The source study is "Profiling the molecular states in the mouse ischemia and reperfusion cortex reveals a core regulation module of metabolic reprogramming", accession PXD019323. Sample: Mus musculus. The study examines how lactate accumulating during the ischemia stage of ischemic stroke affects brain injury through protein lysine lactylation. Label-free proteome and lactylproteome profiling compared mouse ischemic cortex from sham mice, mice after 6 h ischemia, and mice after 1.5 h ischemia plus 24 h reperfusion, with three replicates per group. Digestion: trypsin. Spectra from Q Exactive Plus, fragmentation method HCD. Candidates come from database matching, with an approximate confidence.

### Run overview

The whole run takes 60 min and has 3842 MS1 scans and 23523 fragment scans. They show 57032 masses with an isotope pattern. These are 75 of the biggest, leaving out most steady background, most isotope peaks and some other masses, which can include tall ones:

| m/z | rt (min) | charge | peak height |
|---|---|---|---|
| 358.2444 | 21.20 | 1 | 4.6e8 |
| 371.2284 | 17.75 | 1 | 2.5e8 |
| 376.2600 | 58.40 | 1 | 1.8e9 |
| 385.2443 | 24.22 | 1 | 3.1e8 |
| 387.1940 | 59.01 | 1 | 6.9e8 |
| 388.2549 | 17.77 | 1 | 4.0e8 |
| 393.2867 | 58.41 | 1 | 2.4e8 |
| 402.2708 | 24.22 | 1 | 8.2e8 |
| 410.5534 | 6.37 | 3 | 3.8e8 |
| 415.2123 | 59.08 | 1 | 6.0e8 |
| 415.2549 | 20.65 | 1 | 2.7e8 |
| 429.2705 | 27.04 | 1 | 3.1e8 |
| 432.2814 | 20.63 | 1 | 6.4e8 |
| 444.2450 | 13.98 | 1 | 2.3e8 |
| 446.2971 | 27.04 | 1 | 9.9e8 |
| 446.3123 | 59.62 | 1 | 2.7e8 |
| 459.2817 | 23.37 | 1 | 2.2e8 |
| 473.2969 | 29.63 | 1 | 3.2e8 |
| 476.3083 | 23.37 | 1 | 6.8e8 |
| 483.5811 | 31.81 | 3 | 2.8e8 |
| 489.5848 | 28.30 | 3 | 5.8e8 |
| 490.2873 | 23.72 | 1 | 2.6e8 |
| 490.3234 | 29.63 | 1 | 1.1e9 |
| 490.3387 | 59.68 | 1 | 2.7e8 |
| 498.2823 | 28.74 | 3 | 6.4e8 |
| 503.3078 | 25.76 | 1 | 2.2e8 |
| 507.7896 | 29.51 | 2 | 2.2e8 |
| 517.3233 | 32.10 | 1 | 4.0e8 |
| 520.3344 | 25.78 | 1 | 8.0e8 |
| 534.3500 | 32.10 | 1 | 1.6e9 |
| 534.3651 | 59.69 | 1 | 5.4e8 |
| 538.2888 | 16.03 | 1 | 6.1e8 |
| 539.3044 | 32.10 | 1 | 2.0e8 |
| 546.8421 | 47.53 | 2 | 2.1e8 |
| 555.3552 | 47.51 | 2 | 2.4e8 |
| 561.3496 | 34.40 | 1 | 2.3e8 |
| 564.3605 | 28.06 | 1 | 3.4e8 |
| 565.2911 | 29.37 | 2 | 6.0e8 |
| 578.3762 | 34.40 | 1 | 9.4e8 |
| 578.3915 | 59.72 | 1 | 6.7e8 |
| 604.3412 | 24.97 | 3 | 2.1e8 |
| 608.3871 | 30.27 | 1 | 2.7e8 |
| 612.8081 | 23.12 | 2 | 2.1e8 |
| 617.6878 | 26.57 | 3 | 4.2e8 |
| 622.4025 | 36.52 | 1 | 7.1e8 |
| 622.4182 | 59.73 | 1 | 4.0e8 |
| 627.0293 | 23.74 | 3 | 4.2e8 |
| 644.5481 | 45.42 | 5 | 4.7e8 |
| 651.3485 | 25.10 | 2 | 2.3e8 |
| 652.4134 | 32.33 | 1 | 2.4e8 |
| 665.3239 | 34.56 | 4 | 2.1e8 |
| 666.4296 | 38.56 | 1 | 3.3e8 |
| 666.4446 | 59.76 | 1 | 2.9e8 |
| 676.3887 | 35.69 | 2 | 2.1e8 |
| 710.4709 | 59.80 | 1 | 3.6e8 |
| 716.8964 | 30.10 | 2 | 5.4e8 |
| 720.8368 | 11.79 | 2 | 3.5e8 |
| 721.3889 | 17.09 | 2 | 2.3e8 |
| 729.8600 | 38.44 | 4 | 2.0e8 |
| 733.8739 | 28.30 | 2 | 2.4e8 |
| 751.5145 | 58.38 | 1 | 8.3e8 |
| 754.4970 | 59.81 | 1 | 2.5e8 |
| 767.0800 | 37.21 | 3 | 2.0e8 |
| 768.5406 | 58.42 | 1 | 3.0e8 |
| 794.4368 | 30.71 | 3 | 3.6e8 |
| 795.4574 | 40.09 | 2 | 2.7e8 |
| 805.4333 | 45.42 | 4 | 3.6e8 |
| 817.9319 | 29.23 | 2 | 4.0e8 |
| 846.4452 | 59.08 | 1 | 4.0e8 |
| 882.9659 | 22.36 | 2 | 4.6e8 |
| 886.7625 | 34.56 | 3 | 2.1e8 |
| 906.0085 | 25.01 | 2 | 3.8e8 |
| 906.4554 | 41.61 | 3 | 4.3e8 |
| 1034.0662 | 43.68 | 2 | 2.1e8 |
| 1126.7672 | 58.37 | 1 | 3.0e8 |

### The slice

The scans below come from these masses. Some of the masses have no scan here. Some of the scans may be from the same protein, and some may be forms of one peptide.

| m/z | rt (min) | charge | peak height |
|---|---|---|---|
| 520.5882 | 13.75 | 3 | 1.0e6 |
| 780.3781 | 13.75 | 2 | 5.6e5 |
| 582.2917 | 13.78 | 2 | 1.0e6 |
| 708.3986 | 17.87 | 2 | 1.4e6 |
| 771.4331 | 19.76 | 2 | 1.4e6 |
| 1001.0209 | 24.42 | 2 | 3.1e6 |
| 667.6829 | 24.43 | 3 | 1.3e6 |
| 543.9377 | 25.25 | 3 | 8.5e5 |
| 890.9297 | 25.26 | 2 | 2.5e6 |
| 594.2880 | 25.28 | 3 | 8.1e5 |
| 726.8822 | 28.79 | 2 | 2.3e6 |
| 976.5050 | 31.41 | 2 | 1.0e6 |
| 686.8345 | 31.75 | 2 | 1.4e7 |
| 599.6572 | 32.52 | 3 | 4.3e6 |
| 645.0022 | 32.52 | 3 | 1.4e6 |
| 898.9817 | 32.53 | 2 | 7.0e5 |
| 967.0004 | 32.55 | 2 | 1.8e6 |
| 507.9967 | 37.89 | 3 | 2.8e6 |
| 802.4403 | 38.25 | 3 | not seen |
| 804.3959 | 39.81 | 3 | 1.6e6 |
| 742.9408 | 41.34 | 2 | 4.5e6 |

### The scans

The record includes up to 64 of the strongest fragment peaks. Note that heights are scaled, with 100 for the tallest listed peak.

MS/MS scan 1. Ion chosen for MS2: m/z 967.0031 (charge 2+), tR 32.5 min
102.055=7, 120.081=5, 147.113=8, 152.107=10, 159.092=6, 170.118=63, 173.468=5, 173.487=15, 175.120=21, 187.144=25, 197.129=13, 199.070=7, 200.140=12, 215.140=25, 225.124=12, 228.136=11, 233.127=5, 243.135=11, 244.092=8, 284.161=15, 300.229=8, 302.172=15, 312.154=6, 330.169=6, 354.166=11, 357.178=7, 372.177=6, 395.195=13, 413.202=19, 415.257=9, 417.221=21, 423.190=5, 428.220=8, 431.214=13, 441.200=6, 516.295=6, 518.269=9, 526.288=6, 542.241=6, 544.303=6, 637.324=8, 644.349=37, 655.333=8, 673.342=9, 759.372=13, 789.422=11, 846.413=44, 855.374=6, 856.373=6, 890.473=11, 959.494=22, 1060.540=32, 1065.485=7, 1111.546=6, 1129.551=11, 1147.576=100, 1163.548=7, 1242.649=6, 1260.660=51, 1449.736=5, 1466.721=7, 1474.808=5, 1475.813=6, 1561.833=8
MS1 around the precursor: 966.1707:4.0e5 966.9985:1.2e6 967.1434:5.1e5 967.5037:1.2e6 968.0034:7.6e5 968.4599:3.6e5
Best hit: ELESK[hydroxyisobutyryl]LSTLSDQVNQR
How sure: 0.90
Competing matches: -
Protein: Unconventional myosin-XVIIIa (Myo18a, Q9JMH9)
Labelled peaks: 102.055 a1; 175.120 y1; 200.140 internal QV-CO; 215.140 a2; 225.124 b2-H2O; 228.136 internal QV; 243.135 b2; 244.092 internal DQ; 284.161 internal SK[hydroxyisobutyryl]-H2O; 302.172 internal SK[hydroxyisobutyryl]; 312.154 internal LES-H2O; 330.169 internal LES; 354.166 b3-H2O; 372.177 b3; 413.202 internal ESK[hydroxyisobutyryl]-H2O; 415.257 internal SK[hydroxyisobutyryl]L; 417.221 y3; 431.214 internal ESK[hydroxyisobutyryl]; 441.200 b4-H2O; 516.295 y4; 544.303 b9++; 644.349 y5; 655.333 b5-H2O; 673.342 b5; 759.372 y6; 846.413 y7; 959.494 y8; 1060.540 y9; 1129.551 y10-H2O; 1147.576 y10; 1242.649 y11-H2O; 1260.660 y11; 1474.808 y12; 1475.813 y12 isotope; 1561.833 y13

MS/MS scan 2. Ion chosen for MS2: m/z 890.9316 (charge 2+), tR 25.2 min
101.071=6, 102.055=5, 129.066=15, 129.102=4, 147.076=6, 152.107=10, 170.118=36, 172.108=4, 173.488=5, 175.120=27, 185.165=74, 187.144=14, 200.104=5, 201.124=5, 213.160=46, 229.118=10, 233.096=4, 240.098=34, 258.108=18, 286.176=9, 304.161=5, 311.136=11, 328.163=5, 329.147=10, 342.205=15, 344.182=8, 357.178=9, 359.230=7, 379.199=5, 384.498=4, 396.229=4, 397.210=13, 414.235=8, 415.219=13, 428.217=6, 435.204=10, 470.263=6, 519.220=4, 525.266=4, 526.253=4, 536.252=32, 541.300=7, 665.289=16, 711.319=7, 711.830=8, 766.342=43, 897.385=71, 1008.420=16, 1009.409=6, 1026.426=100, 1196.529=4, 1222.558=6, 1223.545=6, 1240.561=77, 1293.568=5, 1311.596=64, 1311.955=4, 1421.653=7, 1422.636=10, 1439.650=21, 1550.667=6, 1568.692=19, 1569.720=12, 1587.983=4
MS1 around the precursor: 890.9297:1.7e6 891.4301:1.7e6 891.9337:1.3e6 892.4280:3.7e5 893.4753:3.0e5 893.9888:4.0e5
Best hit: IVEQAK[hydroxyisobutyryl]EMTETMER
How sure: 0.90
Competing matches: -
Protein: Unconventional myosin-Va (Myo5a, Q99104)
Labelled peaks: 101.071 imm. Q; 102.055 imm. E; 172.108 internal QA-CO; 175.120 y1; 185.165 a2; 200.104 internal QA; 201.124 internal VE-CO; 213.160 b2; 229.118 internal VE; 233.096 internal MT; 240.098 internal EQ-H2O; 258.108 internal EQ; 286.176 internal AK[hydroxyisobutyryl]; 304.161 y2; 311.136 internal EQA-H2O; 329.147 internal EQA; 342.205 b3; 344.182 internal K[hydroxyisobutyryl]E; 357.178 internal VEQ; 397.210 internal AK[hydroxyisobutyryl]E-H2O; 414.235 internal QAK[hydroxyisobutyryl]; 415.219 internal AK[hydroxyisobutyryl]E; 428.217 internal VEQA; 435.204 y3; 470.263 b4; 519.220 y4-NH3; 536.252 y4; 541.300 b5; 665.289 y5; 711.319 y11-H2O++; 766.342 y6; 897.385 y7; 1008.420 y8-H2O; 1009.409 y8-NH3; 1026.426 y8; 1222.558 y9-H2O; 1223.545 y9-NH3; 1240.561 y9; 1311.596 y10; 1421.653 y11-H2O; 1422.636 y11-NH3; 1439.650 y11; 1568.692 y12

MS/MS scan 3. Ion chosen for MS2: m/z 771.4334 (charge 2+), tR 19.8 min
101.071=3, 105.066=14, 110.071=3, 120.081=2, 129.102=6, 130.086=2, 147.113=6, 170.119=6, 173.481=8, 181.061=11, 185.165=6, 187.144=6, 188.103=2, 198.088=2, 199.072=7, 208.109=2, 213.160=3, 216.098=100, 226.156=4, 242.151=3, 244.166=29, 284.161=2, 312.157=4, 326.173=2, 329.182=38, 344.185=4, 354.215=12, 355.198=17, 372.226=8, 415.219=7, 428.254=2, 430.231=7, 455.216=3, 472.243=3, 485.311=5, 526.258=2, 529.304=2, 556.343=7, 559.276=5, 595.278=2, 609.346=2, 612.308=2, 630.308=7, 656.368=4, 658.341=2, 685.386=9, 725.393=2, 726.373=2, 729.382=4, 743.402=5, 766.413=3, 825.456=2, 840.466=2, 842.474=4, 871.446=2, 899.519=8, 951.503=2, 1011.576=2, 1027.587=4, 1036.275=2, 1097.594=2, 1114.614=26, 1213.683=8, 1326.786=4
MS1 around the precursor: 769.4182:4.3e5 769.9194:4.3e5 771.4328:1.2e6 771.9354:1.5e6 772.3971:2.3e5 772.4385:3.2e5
Best hit: SQLVSQK[hydroxyisobutyryl]EAIQPK
How sure: 0.90
Competing matches: -
Protein: Unconventional myosin-Va (Myo5a, Q99104)
Labelled peaks: 101.071 imm. Q; 129.102 y1-H2O; 130.086 y1-NH3; 147.113 y1; 185.165 internal LV-CO; 188.103 a2; 198.088 b2-H2O; 199.072 b2-NH3; 213.160 internal LV; 216.098 b2; 226.156 y2-H2O; 242.151 internal QL; 244.166 y2; 312.157 b3-NH3; 326.173 internal K[hydroxyisobutyryl]E-H2O; 329.182 b3; 344.185 internal K[hydroxyisobutyryl]E; 354.215 y3-H2O; 355.198 y3-NH3; 372.226 y3; 415.219 internal K[hydroxyisobutyryl]EA; 428.254 b4; 430.231 internal SQK[hydroxyisobutyryl]; 472.243 internal QK[hydroxyisobutyryl]E; 485.311 y4; 556.343 y5; 559.276 internal SQK[hydroxyisobutyryl]E; 685.386 y6; 899.519 y7; 1027.587 y8; 1097.594 y9-NH3; 1114.614 y9; 1213.683 y10; 1326.786 y11

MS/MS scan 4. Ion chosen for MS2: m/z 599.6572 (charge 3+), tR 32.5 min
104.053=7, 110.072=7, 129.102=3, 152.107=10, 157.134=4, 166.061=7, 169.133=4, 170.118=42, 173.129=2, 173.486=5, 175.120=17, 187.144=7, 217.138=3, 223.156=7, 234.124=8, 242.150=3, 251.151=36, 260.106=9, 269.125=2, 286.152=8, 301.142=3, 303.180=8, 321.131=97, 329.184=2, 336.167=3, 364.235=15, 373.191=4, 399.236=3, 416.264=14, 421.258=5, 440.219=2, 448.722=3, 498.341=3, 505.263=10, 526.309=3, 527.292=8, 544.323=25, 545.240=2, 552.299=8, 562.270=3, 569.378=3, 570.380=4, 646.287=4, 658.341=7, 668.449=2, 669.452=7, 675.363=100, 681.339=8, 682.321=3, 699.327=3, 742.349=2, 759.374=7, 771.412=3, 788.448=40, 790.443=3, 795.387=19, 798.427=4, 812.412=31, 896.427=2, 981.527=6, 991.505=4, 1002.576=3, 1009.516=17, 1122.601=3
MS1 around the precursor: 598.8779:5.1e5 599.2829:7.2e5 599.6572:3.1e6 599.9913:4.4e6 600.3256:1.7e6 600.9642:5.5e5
Best hit: LHIGMENK[hydroxyisobutyryl]IMQLQR
How sure: 0.90
Competing matches: -
Protein: Unconventional myosin-Va (Myo5a, Q99104)
Labelled peaks: 104.053 imm. M; 110.072 imm. H; 175.120 y1; 223.156 a2; 242.150 internal QL; 251.151 b2; 260.106 internal MQ; 286.152 y2-NH3; 303.180 y2; 329.184 internal NK[hydroxyisobutyryl]; 364.235 b3; 373.191 internal IMQ; 399.236 y3-NH3; 416.264 y3; 421.258 b4; 505.263 b8++; 526.309 y4-H2O; 527.292 y4-NH3; 544.323 y4; 552.299 b5; 658.341 y5-NH3; 675.363 y5; 681.339 b6; 788.448 y6; 795.387 b7; 981.527 a8; 991.505 b8-H2O; 1002.576 y7; 1009.516 b8; 1122.601 b9

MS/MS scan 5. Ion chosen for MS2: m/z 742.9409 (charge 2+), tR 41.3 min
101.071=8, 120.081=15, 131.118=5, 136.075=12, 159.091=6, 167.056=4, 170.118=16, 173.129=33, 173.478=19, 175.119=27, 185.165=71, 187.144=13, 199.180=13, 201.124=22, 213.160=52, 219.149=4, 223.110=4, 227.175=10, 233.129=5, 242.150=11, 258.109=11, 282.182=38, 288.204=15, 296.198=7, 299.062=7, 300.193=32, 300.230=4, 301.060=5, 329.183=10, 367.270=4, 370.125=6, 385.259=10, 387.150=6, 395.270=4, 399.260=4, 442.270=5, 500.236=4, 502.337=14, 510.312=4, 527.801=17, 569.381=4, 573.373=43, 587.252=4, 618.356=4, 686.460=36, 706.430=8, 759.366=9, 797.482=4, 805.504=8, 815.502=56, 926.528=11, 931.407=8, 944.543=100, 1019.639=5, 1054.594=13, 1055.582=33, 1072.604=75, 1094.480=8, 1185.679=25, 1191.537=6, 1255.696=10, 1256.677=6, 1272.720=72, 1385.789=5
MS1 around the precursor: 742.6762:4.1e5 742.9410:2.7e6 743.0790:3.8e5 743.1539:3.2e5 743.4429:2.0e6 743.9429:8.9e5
Best hit: VLSLQEEIAK[hydroxyisobutyryl]LR
How sure: 0.90
Competing matches: -
Protein: Unconventional myosin-Va (Myo5a, Q99104)
Labelled peaks: 101.071 imm. Q; 173.129 internal LS-CO; 175.119 y1; 185.165 a2; 201.124 internal LS; 213.160 b2; 242.150 internal LQ; 258.109 internal QE; 282.182 b3-H2O; 288.204 y2; 300.193 b3; 329.183 internal SLQ; 387.150 internal QEE; 395.270 b4-H2O; 399.260 internal IAK[hydroxyisobutyryl]; 442.270 internal LSLQ; 500.236 internal LQEE; 502.337 y3; 527.801 y8-H2O++; 573.373 y4; 686.460 y5; 815.502 y6; 926.528 y7-H2O; 944.543 y7; 1054.594 y8-H2O; 1055.582 y8-NH3; 1072.604 y8; 1185.679 y9; 1255.696 y10-NH3; 1272.720 y10

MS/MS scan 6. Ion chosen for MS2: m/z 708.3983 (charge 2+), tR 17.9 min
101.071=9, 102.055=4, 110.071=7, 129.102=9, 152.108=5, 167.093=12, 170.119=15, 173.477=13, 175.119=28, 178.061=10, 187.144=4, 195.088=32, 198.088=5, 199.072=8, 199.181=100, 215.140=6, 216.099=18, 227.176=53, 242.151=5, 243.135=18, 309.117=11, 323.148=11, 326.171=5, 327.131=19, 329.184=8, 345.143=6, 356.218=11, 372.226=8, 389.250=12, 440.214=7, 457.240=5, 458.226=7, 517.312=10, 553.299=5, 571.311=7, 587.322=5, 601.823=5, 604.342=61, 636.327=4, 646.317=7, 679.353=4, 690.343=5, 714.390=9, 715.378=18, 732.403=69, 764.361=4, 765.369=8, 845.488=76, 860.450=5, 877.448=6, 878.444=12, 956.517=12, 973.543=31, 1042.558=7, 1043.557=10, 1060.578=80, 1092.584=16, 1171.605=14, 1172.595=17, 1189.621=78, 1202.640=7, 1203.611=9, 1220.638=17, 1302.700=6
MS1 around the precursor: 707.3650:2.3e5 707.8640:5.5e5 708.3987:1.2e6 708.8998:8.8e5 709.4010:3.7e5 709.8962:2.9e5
Best hit: LLESQLQSQK[hydroxyisobutyryl]R
How sure: 0.90
Competing matches: -
Protein: Unconventional myosin-Va (Myo5a, Q99104)
Labelled peaks: 101.071 imm. Q; 102.055 imm. E; 175.119 y1; 198.088 internal SQ-H2O; 199.181 a2; 215.140 internal LE-CO; 216.099 internal SQ; 227.176 b2; 242.151 internal QL; 243.135 internal LE; 327.131 internal ESQ-H2O; 329.184 internal SQL; 345.143 internal ESQ; 356.218 b3; 372.226 y2-NH3; 389.250 y2; 457.240 internal SQLQ; 458.226 internal LESQ; 517.312 y3; 553.299 b5-H2O; 571.311 b5; 587.322 y4-NH3; 604.342 y4; 714.390 y5-H2O; 715.378 y5-NH3; 732.403 y5; 845.488 y6; 956.517 y7-NH3; 973.543 y7; 1042.558 y8-H2O; 1043.557 y8-NH3; 1060.578 y8; 1171.605 y9-H2O; 1172.595 y9-NH3; 1189.621 y9; 1302.700 y10

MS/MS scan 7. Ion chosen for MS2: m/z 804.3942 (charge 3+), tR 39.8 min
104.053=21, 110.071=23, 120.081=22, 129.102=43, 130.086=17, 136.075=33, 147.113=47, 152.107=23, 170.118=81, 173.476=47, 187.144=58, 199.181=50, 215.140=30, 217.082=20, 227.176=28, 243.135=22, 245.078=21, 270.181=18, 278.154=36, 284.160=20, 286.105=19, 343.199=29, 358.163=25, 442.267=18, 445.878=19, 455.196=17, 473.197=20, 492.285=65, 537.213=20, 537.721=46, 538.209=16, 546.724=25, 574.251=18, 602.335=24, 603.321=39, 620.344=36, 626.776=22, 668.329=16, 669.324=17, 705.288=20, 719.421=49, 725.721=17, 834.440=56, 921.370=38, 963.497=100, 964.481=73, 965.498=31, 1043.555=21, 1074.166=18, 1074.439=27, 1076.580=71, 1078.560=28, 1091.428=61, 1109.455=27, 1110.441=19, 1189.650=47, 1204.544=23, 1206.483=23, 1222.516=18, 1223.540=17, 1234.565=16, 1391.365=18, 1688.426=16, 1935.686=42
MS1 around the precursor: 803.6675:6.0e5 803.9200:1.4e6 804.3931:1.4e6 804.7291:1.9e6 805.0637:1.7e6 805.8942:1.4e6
Best hit: DDKNTMTDSTILLEDVQK[hydroxyisobutyryl]MK
How sure: 0.90
Competing matches: -
Protein: Unconventional myosin-Va (Myo5a, Q99104)
Labelled peaks: 104.053 imm. M; 129.102 y1-H2O; 130.086 y1-NH3; 147.113 y1; 278.154 y2; 358.163 internal LED; 442.267 internal VQK[hydroxyisobutyryl]; 455.196 b4-H2O; 473.197 b4; 492.285 y3; 574.251 b5; 602.335 y4-H2O; 603.321 y4-NH3; 620.344 y4; 705.288 b6; 719.421 y5; 834.440 y6; 921.370 b8; 963.497 y7; 1076.580 y8; 1091.428 b10-H2O; 1109.455 b10; 1189.650 y9; 1222.516 b11

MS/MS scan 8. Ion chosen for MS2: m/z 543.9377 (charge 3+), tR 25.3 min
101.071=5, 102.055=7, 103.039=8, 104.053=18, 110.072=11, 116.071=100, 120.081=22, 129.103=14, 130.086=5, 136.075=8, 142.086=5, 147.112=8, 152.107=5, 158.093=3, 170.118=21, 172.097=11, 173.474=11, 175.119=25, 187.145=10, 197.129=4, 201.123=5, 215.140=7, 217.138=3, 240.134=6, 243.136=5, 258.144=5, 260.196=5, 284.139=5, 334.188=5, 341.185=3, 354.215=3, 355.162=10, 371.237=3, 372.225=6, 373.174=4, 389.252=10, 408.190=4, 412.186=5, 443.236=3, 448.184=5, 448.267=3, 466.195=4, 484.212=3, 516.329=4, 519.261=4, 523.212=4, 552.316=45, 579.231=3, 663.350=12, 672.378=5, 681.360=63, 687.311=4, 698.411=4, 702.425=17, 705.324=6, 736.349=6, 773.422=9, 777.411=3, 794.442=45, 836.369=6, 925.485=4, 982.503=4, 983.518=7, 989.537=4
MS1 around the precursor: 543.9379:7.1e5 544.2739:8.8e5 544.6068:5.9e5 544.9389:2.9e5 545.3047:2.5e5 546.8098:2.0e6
Best hit: EKDFQGMLEYK[hydroxyisobutyryl]R
How sure: 0.90
Competing matches: -
Protein: Unconventional myosin-Va (Myo5a, Q99104)
Labelled peaks: 101.071 imm. Q; 102.055 a1; 104.053 imm. M; 120.081 imm. F; 136.075 imm. Y; 158.093 y1-NH3; 175.119 y1; 215.140 internal LE-CO; 240.134 b2-H2O; 243.136 internal LE; 258.144 b2; 341.185 y4++; 355.162 b3-H2O; 372.225 y2-NH3; 373.174 b3; 389.252 y2; 448.184 internal DFQG; 519.261 internal KDFQ; 552.316 y3; 663.350 y4-H2O; 681.360 y4; 687.311 b6-H2O; 705.324 b6; 777.411 y5-NH3; 794.442 y5; 836.369 b7; 925.485 y6; 982.503 y7

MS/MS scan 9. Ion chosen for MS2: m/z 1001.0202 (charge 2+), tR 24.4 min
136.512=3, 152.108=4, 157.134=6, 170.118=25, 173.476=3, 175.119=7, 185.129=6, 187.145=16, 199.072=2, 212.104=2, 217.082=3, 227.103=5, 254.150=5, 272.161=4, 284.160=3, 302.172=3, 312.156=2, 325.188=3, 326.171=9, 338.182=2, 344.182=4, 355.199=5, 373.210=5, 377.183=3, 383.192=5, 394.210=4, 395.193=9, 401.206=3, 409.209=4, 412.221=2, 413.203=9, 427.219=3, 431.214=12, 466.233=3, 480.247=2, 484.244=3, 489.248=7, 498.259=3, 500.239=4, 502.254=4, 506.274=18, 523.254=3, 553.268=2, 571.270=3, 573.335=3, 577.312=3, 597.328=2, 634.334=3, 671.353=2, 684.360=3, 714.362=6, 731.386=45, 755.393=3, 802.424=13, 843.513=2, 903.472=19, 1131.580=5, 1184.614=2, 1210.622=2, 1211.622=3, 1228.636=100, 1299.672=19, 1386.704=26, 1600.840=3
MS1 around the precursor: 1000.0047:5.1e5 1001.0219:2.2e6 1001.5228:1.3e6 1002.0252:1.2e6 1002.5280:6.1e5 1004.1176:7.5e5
Best hit: ALSEK[hydroxyisobutyryl]SAPEVTAPGAPAYR
How sure: 0.90
Competing matches: -
Protein: Unconventional myosin-Va (Myo5a, Q99104)
Labelled peaks: 157.134 a2; 175.119 y1; 185.129 b2; 199.072 internal SE-H2O; 217.082 internal SE; 227.103 internal PE; 254.150 b3-H2O; 272.161 b3; 284.160 internal K[hydroxyisobutyryl]S-H2O; 302.172 internal K[hydroxyisobutyryl]S; 326.171 internal PEV; 338.182 y2; 344.182 internal EK[hydroxyisobutyryl]; 373.210 a4; 383.192 b4-H2O; 394.210 internal PGAPA; 401.206 b4; 413.203 internal SEK[hydroxyisobutyryl]-H2O; 427.219 internal PEVT; 431.214 internal SEK[hydroxyisobutyryl]; 489.248 y4-NH3; 498.259 internal PEVTA; 502.254 internal EK[hydroxyisobutyryl]SA; 506.274 y4; 577.312 y5; 597.328 b5-H2O; 634.334 y6; 684.360 b13++; 714.362 y7-NH3; 731.386 y7; 755.393 b7-H2O; 802.424 y8; 903.472 y9; 1131.580 y11; 1210.622 y12-H2O; 1211.622 y12-NH3; 1228.636 y12; 1299.672 y13; 1386.704 y14; 1600.840 y15

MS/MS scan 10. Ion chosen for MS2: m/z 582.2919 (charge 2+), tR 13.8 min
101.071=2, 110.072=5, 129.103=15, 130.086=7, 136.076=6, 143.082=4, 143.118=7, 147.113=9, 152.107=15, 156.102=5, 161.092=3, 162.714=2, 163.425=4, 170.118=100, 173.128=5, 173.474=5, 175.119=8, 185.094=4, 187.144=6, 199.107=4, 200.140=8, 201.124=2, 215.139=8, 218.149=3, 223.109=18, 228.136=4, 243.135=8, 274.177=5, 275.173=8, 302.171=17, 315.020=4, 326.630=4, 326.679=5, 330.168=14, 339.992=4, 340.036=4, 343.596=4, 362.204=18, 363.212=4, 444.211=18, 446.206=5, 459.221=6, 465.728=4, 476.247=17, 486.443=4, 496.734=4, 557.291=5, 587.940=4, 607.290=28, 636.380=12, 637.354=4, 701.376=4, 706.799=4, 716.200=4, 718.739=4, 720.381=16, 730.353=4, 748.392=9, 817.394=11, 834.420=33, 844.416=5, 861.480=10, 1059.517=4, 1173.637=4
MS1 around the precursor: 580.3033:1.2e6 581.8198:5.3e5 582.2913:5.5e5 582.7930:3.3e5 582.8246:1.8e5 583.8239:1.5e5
Best hit: DK[hydroxyisobutyryl]NLMNSGAK
How sure: 0.90
Competing matches: -
Protein: Unconventional myosin-Va (Myo5a, Q99104)
Labelled peaks: 129.103 y1-H2O; 130.086 y1-NH3; 147.113 y1; 200.140 y2-H2O; 201.124 y2-NH3; 218.149 y2; 275.173 y3; 302.171 a2; 330.168 b2; 362.204 y4; 444.211 b3; 446.206 internal LMNS; 459.221 y5-NH3; 476.247 y5; 557.291 b4; 607.290 y6; 720.381 y7; 817.394 y8-NH3; 834.420 y8

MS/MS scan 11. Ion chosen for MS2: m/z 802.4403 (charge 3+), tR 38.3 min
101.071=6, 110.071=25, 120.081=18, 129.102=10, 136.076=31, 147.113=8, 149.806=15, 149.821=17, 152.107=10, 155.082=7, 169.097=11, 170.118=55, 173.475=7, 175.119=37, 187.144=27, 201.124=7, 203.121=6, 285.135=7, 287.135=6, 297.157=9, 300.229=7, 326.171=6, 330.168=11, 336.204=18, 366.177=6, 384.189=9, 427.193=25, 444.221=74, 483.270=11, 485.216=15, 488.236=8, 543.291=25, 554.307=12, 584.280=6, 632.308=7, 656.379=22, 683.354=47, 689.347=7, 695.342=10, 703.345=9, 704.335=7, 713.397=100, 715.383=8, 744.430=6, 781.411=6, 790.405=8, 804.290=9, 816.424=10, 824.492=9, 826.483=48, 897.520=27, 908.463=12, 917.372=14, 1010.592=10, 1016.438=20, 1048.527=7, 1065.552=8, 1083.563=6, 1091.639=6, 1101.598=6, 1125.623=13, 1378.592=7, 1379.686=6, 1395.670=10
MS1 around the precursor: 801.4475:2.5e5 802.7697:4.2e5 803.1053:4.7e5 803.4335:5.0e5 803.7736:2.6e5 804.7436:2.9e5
Best hit: VVHFAEPGAGTK[hydroxyisobutyryl]DLALGLVPGDR
How sure: 0.90
Competing matches: -
Protein: Unconventional myosin-XVIIIa (Myo18a, Q9JMH9)
Labelled peaks: 110.071 imm. H; 120.081 imm. F; 155.082 internal PG; 175.119 y1; 285.135 internal HF; 287.135 internal GAGT; 330.168 internal K[hydroxyisobutyryl]D; 336.204 b3; 384.189 internal PGAGT; 427.193 y4-NH3; 444.221 y4; 483.270 b4; 485.216 internal HFAE; 488.236 internal GTK[hydroxyisobutyryl]D; 543.291 y5; 554.307 b5; 656.379 y6; 683.354 b6; 689.347 b13-H2O++; 713.397 y7; 781.411 b15-H2O++; 790.405 b15++; 826.483 y8; 897.520 y9; 908.463 b9; 1010.592 y10; 1048.527 b11-H2O; 1125.623 y11; 1395.670 b13

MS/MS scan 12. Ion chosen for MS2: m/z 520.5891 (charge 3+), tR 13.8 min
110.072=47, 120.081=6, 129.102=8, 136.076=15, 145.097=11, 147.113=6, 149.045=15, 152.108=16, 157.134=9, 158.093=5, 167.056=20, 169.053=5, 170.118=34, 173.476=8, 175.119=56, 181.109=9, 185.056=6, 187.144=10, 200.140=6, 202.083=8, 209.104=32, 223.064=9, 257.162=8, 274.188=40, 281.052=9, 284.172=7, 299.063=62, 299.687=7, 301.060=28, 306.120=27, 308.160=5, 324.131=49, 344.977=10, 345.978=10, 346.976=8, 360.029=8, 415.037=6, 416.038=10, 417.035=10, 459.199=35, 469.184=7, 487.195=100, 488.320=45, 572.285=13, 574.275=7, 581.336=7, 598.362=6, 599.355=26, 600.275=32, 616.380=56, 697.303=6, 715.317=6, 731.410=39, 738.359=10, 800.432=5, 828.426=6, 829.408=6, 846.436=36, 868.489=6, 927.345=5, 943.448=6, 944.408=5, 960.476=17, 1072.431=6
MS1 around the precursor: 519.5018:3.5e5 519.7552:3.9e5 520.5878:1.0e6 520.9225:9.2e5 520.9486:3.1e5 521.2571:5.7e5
Best hit: HADYLNDDQK[hydroxyisobutyryl]VR
How sure: 0.90
Competing matches: -
Protein: Unconventional myosin-Va (Myo5a, Q99104)
Labelled peaks: 110.072 imm. H; 136.076 imm. Y; 158.093 y1-NH3; 175.119 y1; 181.109 a2; 209.104 b2; 257.162 y2-NH3; 274.188 y2; 306.120 b3-H2O; 324.131 b3; 459.199 a4; 469.184 b4-H2O; 487.195 b4; 488.320 y3; 572.285 a5; 599.355 y4-NH3; 600.275 b5; 616.380 y4; 697.303 b6-NH3; 731.410 y5; 828.426 y6-H2O; 829.408 y6-NH3; 846.436 y6; 927.345 b8-NH3; 943.448 y7-NH3; 960.476 y7; 1072.431 b9

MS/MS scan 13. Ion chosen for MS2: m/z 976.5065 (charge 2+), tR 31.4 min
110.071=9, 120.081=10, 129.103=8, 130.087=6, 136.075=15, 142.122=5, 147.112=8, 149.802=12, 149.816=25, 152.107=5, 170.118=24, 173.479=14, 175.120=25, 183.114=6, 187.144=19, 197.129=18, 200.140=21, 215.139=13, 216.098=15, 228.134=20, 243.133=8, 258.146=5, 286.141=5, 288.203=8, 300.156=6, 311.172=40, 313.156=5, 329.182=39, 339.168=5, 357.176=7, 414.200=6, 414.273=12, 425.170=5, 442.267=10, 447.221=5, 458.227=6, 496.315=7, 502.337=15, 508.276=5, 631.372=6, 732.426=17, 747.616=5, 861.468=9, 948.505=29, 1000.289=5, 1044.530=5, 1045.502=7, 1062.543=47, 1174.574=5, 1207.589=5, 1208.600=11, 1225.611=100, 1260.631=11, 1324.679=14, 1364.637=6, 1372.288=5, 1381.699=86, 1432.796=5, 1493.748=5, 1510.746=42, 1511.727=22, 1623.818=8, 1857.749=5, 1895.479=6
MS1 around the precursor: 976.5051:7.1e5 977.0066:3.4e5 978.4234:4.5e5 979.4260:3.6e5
Best hit: LTNLEGVYNSETEK[hydroxyisobutyryl]LR
How sure: 0.90
Competing matches: -
Protein: Unconventional myosin-Va (Myo5a, Q99104)
Labelled peaks: 136.075 imm. Y; 175.120 y1; 187.144 a2; 197.129 b2-H2O; 200.140 internal NL-CO; 215.139 b2; 216.098 internal TN; 228.134 internal NL; 243.133 internal LE; 286.141 internal EGV; 288.203 y2; 300.156 internal LEG; 311.172 b3-H2O; 329.182 b3; 339.168 internal NLE-H2O; 357.176 internal NLE; 414.200 internal NLEG; 414.273 a4; 442.267 b4; 458.227 internal TNLE; 502.337 y3; 631.372 y4; 732.426 y5; 861.468 y6; 948.505 y7; 1044.530 y8-H2O; 1062.543 y8; 1207.589 y9-H2O; 1225.611 y9; 1324.679 y10; 1381.699 y11; 1510.746 y12; 1623.818 y13

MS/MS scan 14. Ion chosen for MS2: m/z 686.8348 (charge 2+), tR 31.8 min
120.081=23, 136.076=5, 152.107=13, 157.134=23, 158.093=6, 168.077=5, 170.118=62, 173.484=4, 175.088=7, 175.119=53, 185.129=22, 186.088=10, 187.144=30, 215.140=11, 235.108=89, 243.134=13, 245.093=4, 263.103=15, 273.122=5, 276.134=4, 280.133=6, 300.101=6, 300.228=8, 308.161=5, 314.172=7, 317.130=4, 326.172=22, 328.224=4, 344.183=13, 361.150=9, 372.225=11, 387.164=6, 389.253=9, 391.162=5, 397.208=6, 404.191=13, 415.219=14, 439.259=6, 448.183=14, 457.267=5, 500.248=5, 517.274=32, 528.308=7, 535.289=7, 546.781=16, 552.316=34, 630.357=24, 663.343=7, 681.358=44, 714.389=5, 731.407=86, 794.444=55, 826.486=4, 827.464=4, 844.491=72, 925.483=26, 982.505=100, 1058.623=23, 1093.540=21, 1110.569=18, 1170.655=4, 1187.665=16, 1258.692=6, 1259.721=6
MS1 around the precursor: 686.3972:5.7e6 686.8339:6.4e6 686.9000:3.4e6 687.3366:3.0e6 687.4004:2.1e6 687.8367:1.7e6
Relative to scan 8, this peptide measures about 257.14 Da lighter. The peaks in common include scan 8's y1, y2, y3, y4, y5, y6 and y7. Shifted by that mass: scan 8's b6 to 448.183 (b4 here).
Best hit: DFQGMLEYK[hydroxyisobutyryl]R
How sure: 0.90
Competing matches: -
Protein: Unconventional myosin-Va (Myo5a, Q99104)
Labelled peaks: 120.081 imm. F; 136.076 imm. Y; 158.093 y1-NH3; 175.119 y1; 186.088 internal QG; 215.140 internal LE-CO; 235.108 a2; 243.134 internal LE; 245.093 b2-H2O; 263.103 b2; 276.134 internal FQ; 317.130 internal QGM; 372.225 y2-NH3; 389.253 y2; 391.162 b3; 448.183 b4; 535.289 y3-NH3; 546.781 y8-H2O++; 552.316 y3; 663.343 y4-H2O; 681.358 y4; 794.444 y5; 925.483 y6; 982.505 y7; 1093.540 y8-NH3; 1110.569 y8

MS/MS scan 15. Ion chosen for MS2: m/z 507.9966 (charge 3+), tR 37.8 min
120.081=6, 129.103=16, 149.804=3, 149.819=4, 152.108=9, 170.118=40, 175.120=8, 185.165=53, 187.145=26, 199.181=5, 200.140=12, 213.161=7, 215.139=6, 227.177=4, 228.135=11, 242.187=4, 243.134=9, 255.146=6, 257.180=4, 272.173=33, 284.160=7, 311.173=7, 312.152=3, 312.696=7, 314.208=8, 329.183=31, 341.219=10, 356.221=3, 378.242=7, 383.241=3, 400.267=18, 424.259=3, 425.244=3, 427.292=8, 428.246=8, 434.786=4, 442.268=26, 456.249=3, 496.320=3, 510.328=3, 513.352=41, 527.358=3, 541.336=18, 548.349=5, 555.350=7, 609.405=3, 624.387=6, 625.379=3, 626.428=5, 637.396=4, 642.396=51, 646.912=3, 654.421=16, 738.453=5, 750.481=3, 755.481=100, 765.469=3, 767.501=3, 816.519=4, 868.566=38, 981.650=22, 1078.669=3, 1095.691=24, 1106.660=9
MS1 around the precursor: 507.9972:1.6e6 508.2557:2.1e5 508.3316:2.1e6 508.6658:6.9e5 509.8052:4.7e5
Best hit: LVK[hydroxyisobutyryl]NLILELKPR
How sure: 0.90
Competing matches: -
Protein: Unconventional myosin-Va (Myo5a, Q99104)
Labelled peaks: 175.120 y1; 185.165 a2; 199.181 internal LI-CO; 200.140 internal NL-CO; 213.161 b2; 215.139 internal LE-CO; 227.177 internal LI; 228.135 internal NL; 242.187 internal LK; 243.134 internal LE; 255.146 y2-NH3; 257.180 y4++; 272.173 y2; 312.696 y5-H2O++; 314.208 internal VK[hydroxyisobutyryl]; 329.183 internal K[hydroxyisobutyryl]N; 341.219 internal NLI; 356.221 internal ILE; 378.242 y6++; 383.241 y3-NH3; 400.267 y3; 427.292 b3; 434.786 y7++; 442.268 internal K[hydroxyisobutyryl]NL; 513.352 y4; 541.336 b4; 548.349 y9++; 555.350 internal K[hydroxyisobutyryl]NLI; 624.387 y5-H2O; 626.428 a5; 637.396 b5-NH3; 642.396 y5; 654.421 b5; 738.453 y6-NH3; 750.481 b6-NH3; 755.481 y6; 767.501 b6; 868.566 y7; 981.650 y8; 1078.669 y9-NH3; 1095.691 y9

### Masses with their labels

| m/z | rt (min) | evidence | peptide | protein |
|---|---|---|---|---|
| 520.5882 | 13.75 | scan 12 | HADYLNDDQK[hydroxyisobutyryl]VR | Myo5a |
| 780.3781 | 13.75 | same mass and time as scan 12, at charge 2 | HADYLNDDQK[hydroxyisobutyryl]VR | Myo5a |
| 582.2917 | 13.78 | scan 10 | DK[hydroxyisobutyryl]NLMNSGAK | Myo5a |
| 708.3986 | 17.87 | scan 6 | LLESQLQSQK[hydroxyisobutyryl]R | Myo5a |
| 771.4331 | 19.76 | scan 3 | SQLVSQK[hydroxyisobutyryl]EAIQPK | Myo5a |
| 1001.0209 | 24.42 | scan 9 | ALSEK[hydroxyisobutyryl]SAPEVTAPGAPAYR | Myo5a |
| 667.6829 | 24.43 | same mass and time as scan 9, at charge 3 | ALSEK[hydroxyisobutyryl]SAPEVTAPGAPAYR | Myo5a |
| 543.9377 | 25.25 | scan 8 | EKDFQGMLEYK[hydroxyisobutyryl]R | Myo5a |
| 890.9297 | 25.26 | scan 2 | IVEQAK[hydroxyisobutyryl]EMTETMER | Myo5a |
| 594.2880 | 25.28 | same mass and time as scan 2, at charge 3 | IVEQAK[hydroxyisobutyryl]EMTETMER | Myo5a |
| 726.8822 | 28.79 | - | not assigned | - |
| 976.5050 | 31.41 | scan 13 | LTNLEGVYNSETEK[hydroxyisobutyryl]LR | Myo5a |
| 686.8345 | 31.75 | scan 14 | DFQGMLEYK[hydroxyisobutyryl]R | Myo5a |
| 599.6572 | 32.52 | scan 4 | LHIGMENK[hydroxyisobutyryl]IMQLQR | Myo5a |
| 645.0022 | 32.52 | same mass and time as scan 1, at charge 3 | ELESK[hydroxyisobutyryl]LSTLSDQVNQR | Myo18a |
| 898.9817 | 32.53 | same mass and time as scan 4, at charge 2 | LHIGMENK[hydroxyisobutyryl]IMQLQR | Myo5a |
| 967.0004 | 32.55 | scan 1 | ELESK[hydroxyisobutyryl]LSTLSDQVNQR | Myo18a |
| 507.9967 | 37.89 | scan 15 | LVK[hydroxyisobutyryl]NLILELKPR | Myo5a |
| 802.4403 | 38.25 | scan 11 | VVHFAEPGAGTK[hydroxyisobutyryl]DLALGLVPGDR | Myo18a |
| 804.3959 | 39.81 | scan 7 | DDKNTMTDSTILLEDVQK[hydroxyisobutyryl]MK | Myo5a |
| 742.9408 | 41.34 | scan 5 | VLSLQEEIAK[hydroxyisobutyryl]LR | Myo5a |

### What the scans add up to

- Scans 1 and 11: 2 peptides of Unconventional myosin-XVIIIa (Myo18a, Q9JMH9). These scans cover residues 253-275 and 1627-1642 of its 2050 residues.
- Scans 2, 3, 4, 5, 6, 7, 8, 9, 10, 12, 13, 14 and 15: 13 peptides of Unconventional myosin-Va (Myo5a, Q99104). These scans cover residues 921-934, 950-965, 985-996, 1045-1058, 1228-1246, 1271-1303, 1321-1331, 1468-1479, 1485-1496, 1517-1528 and 1730-1739 of its 1853 residues.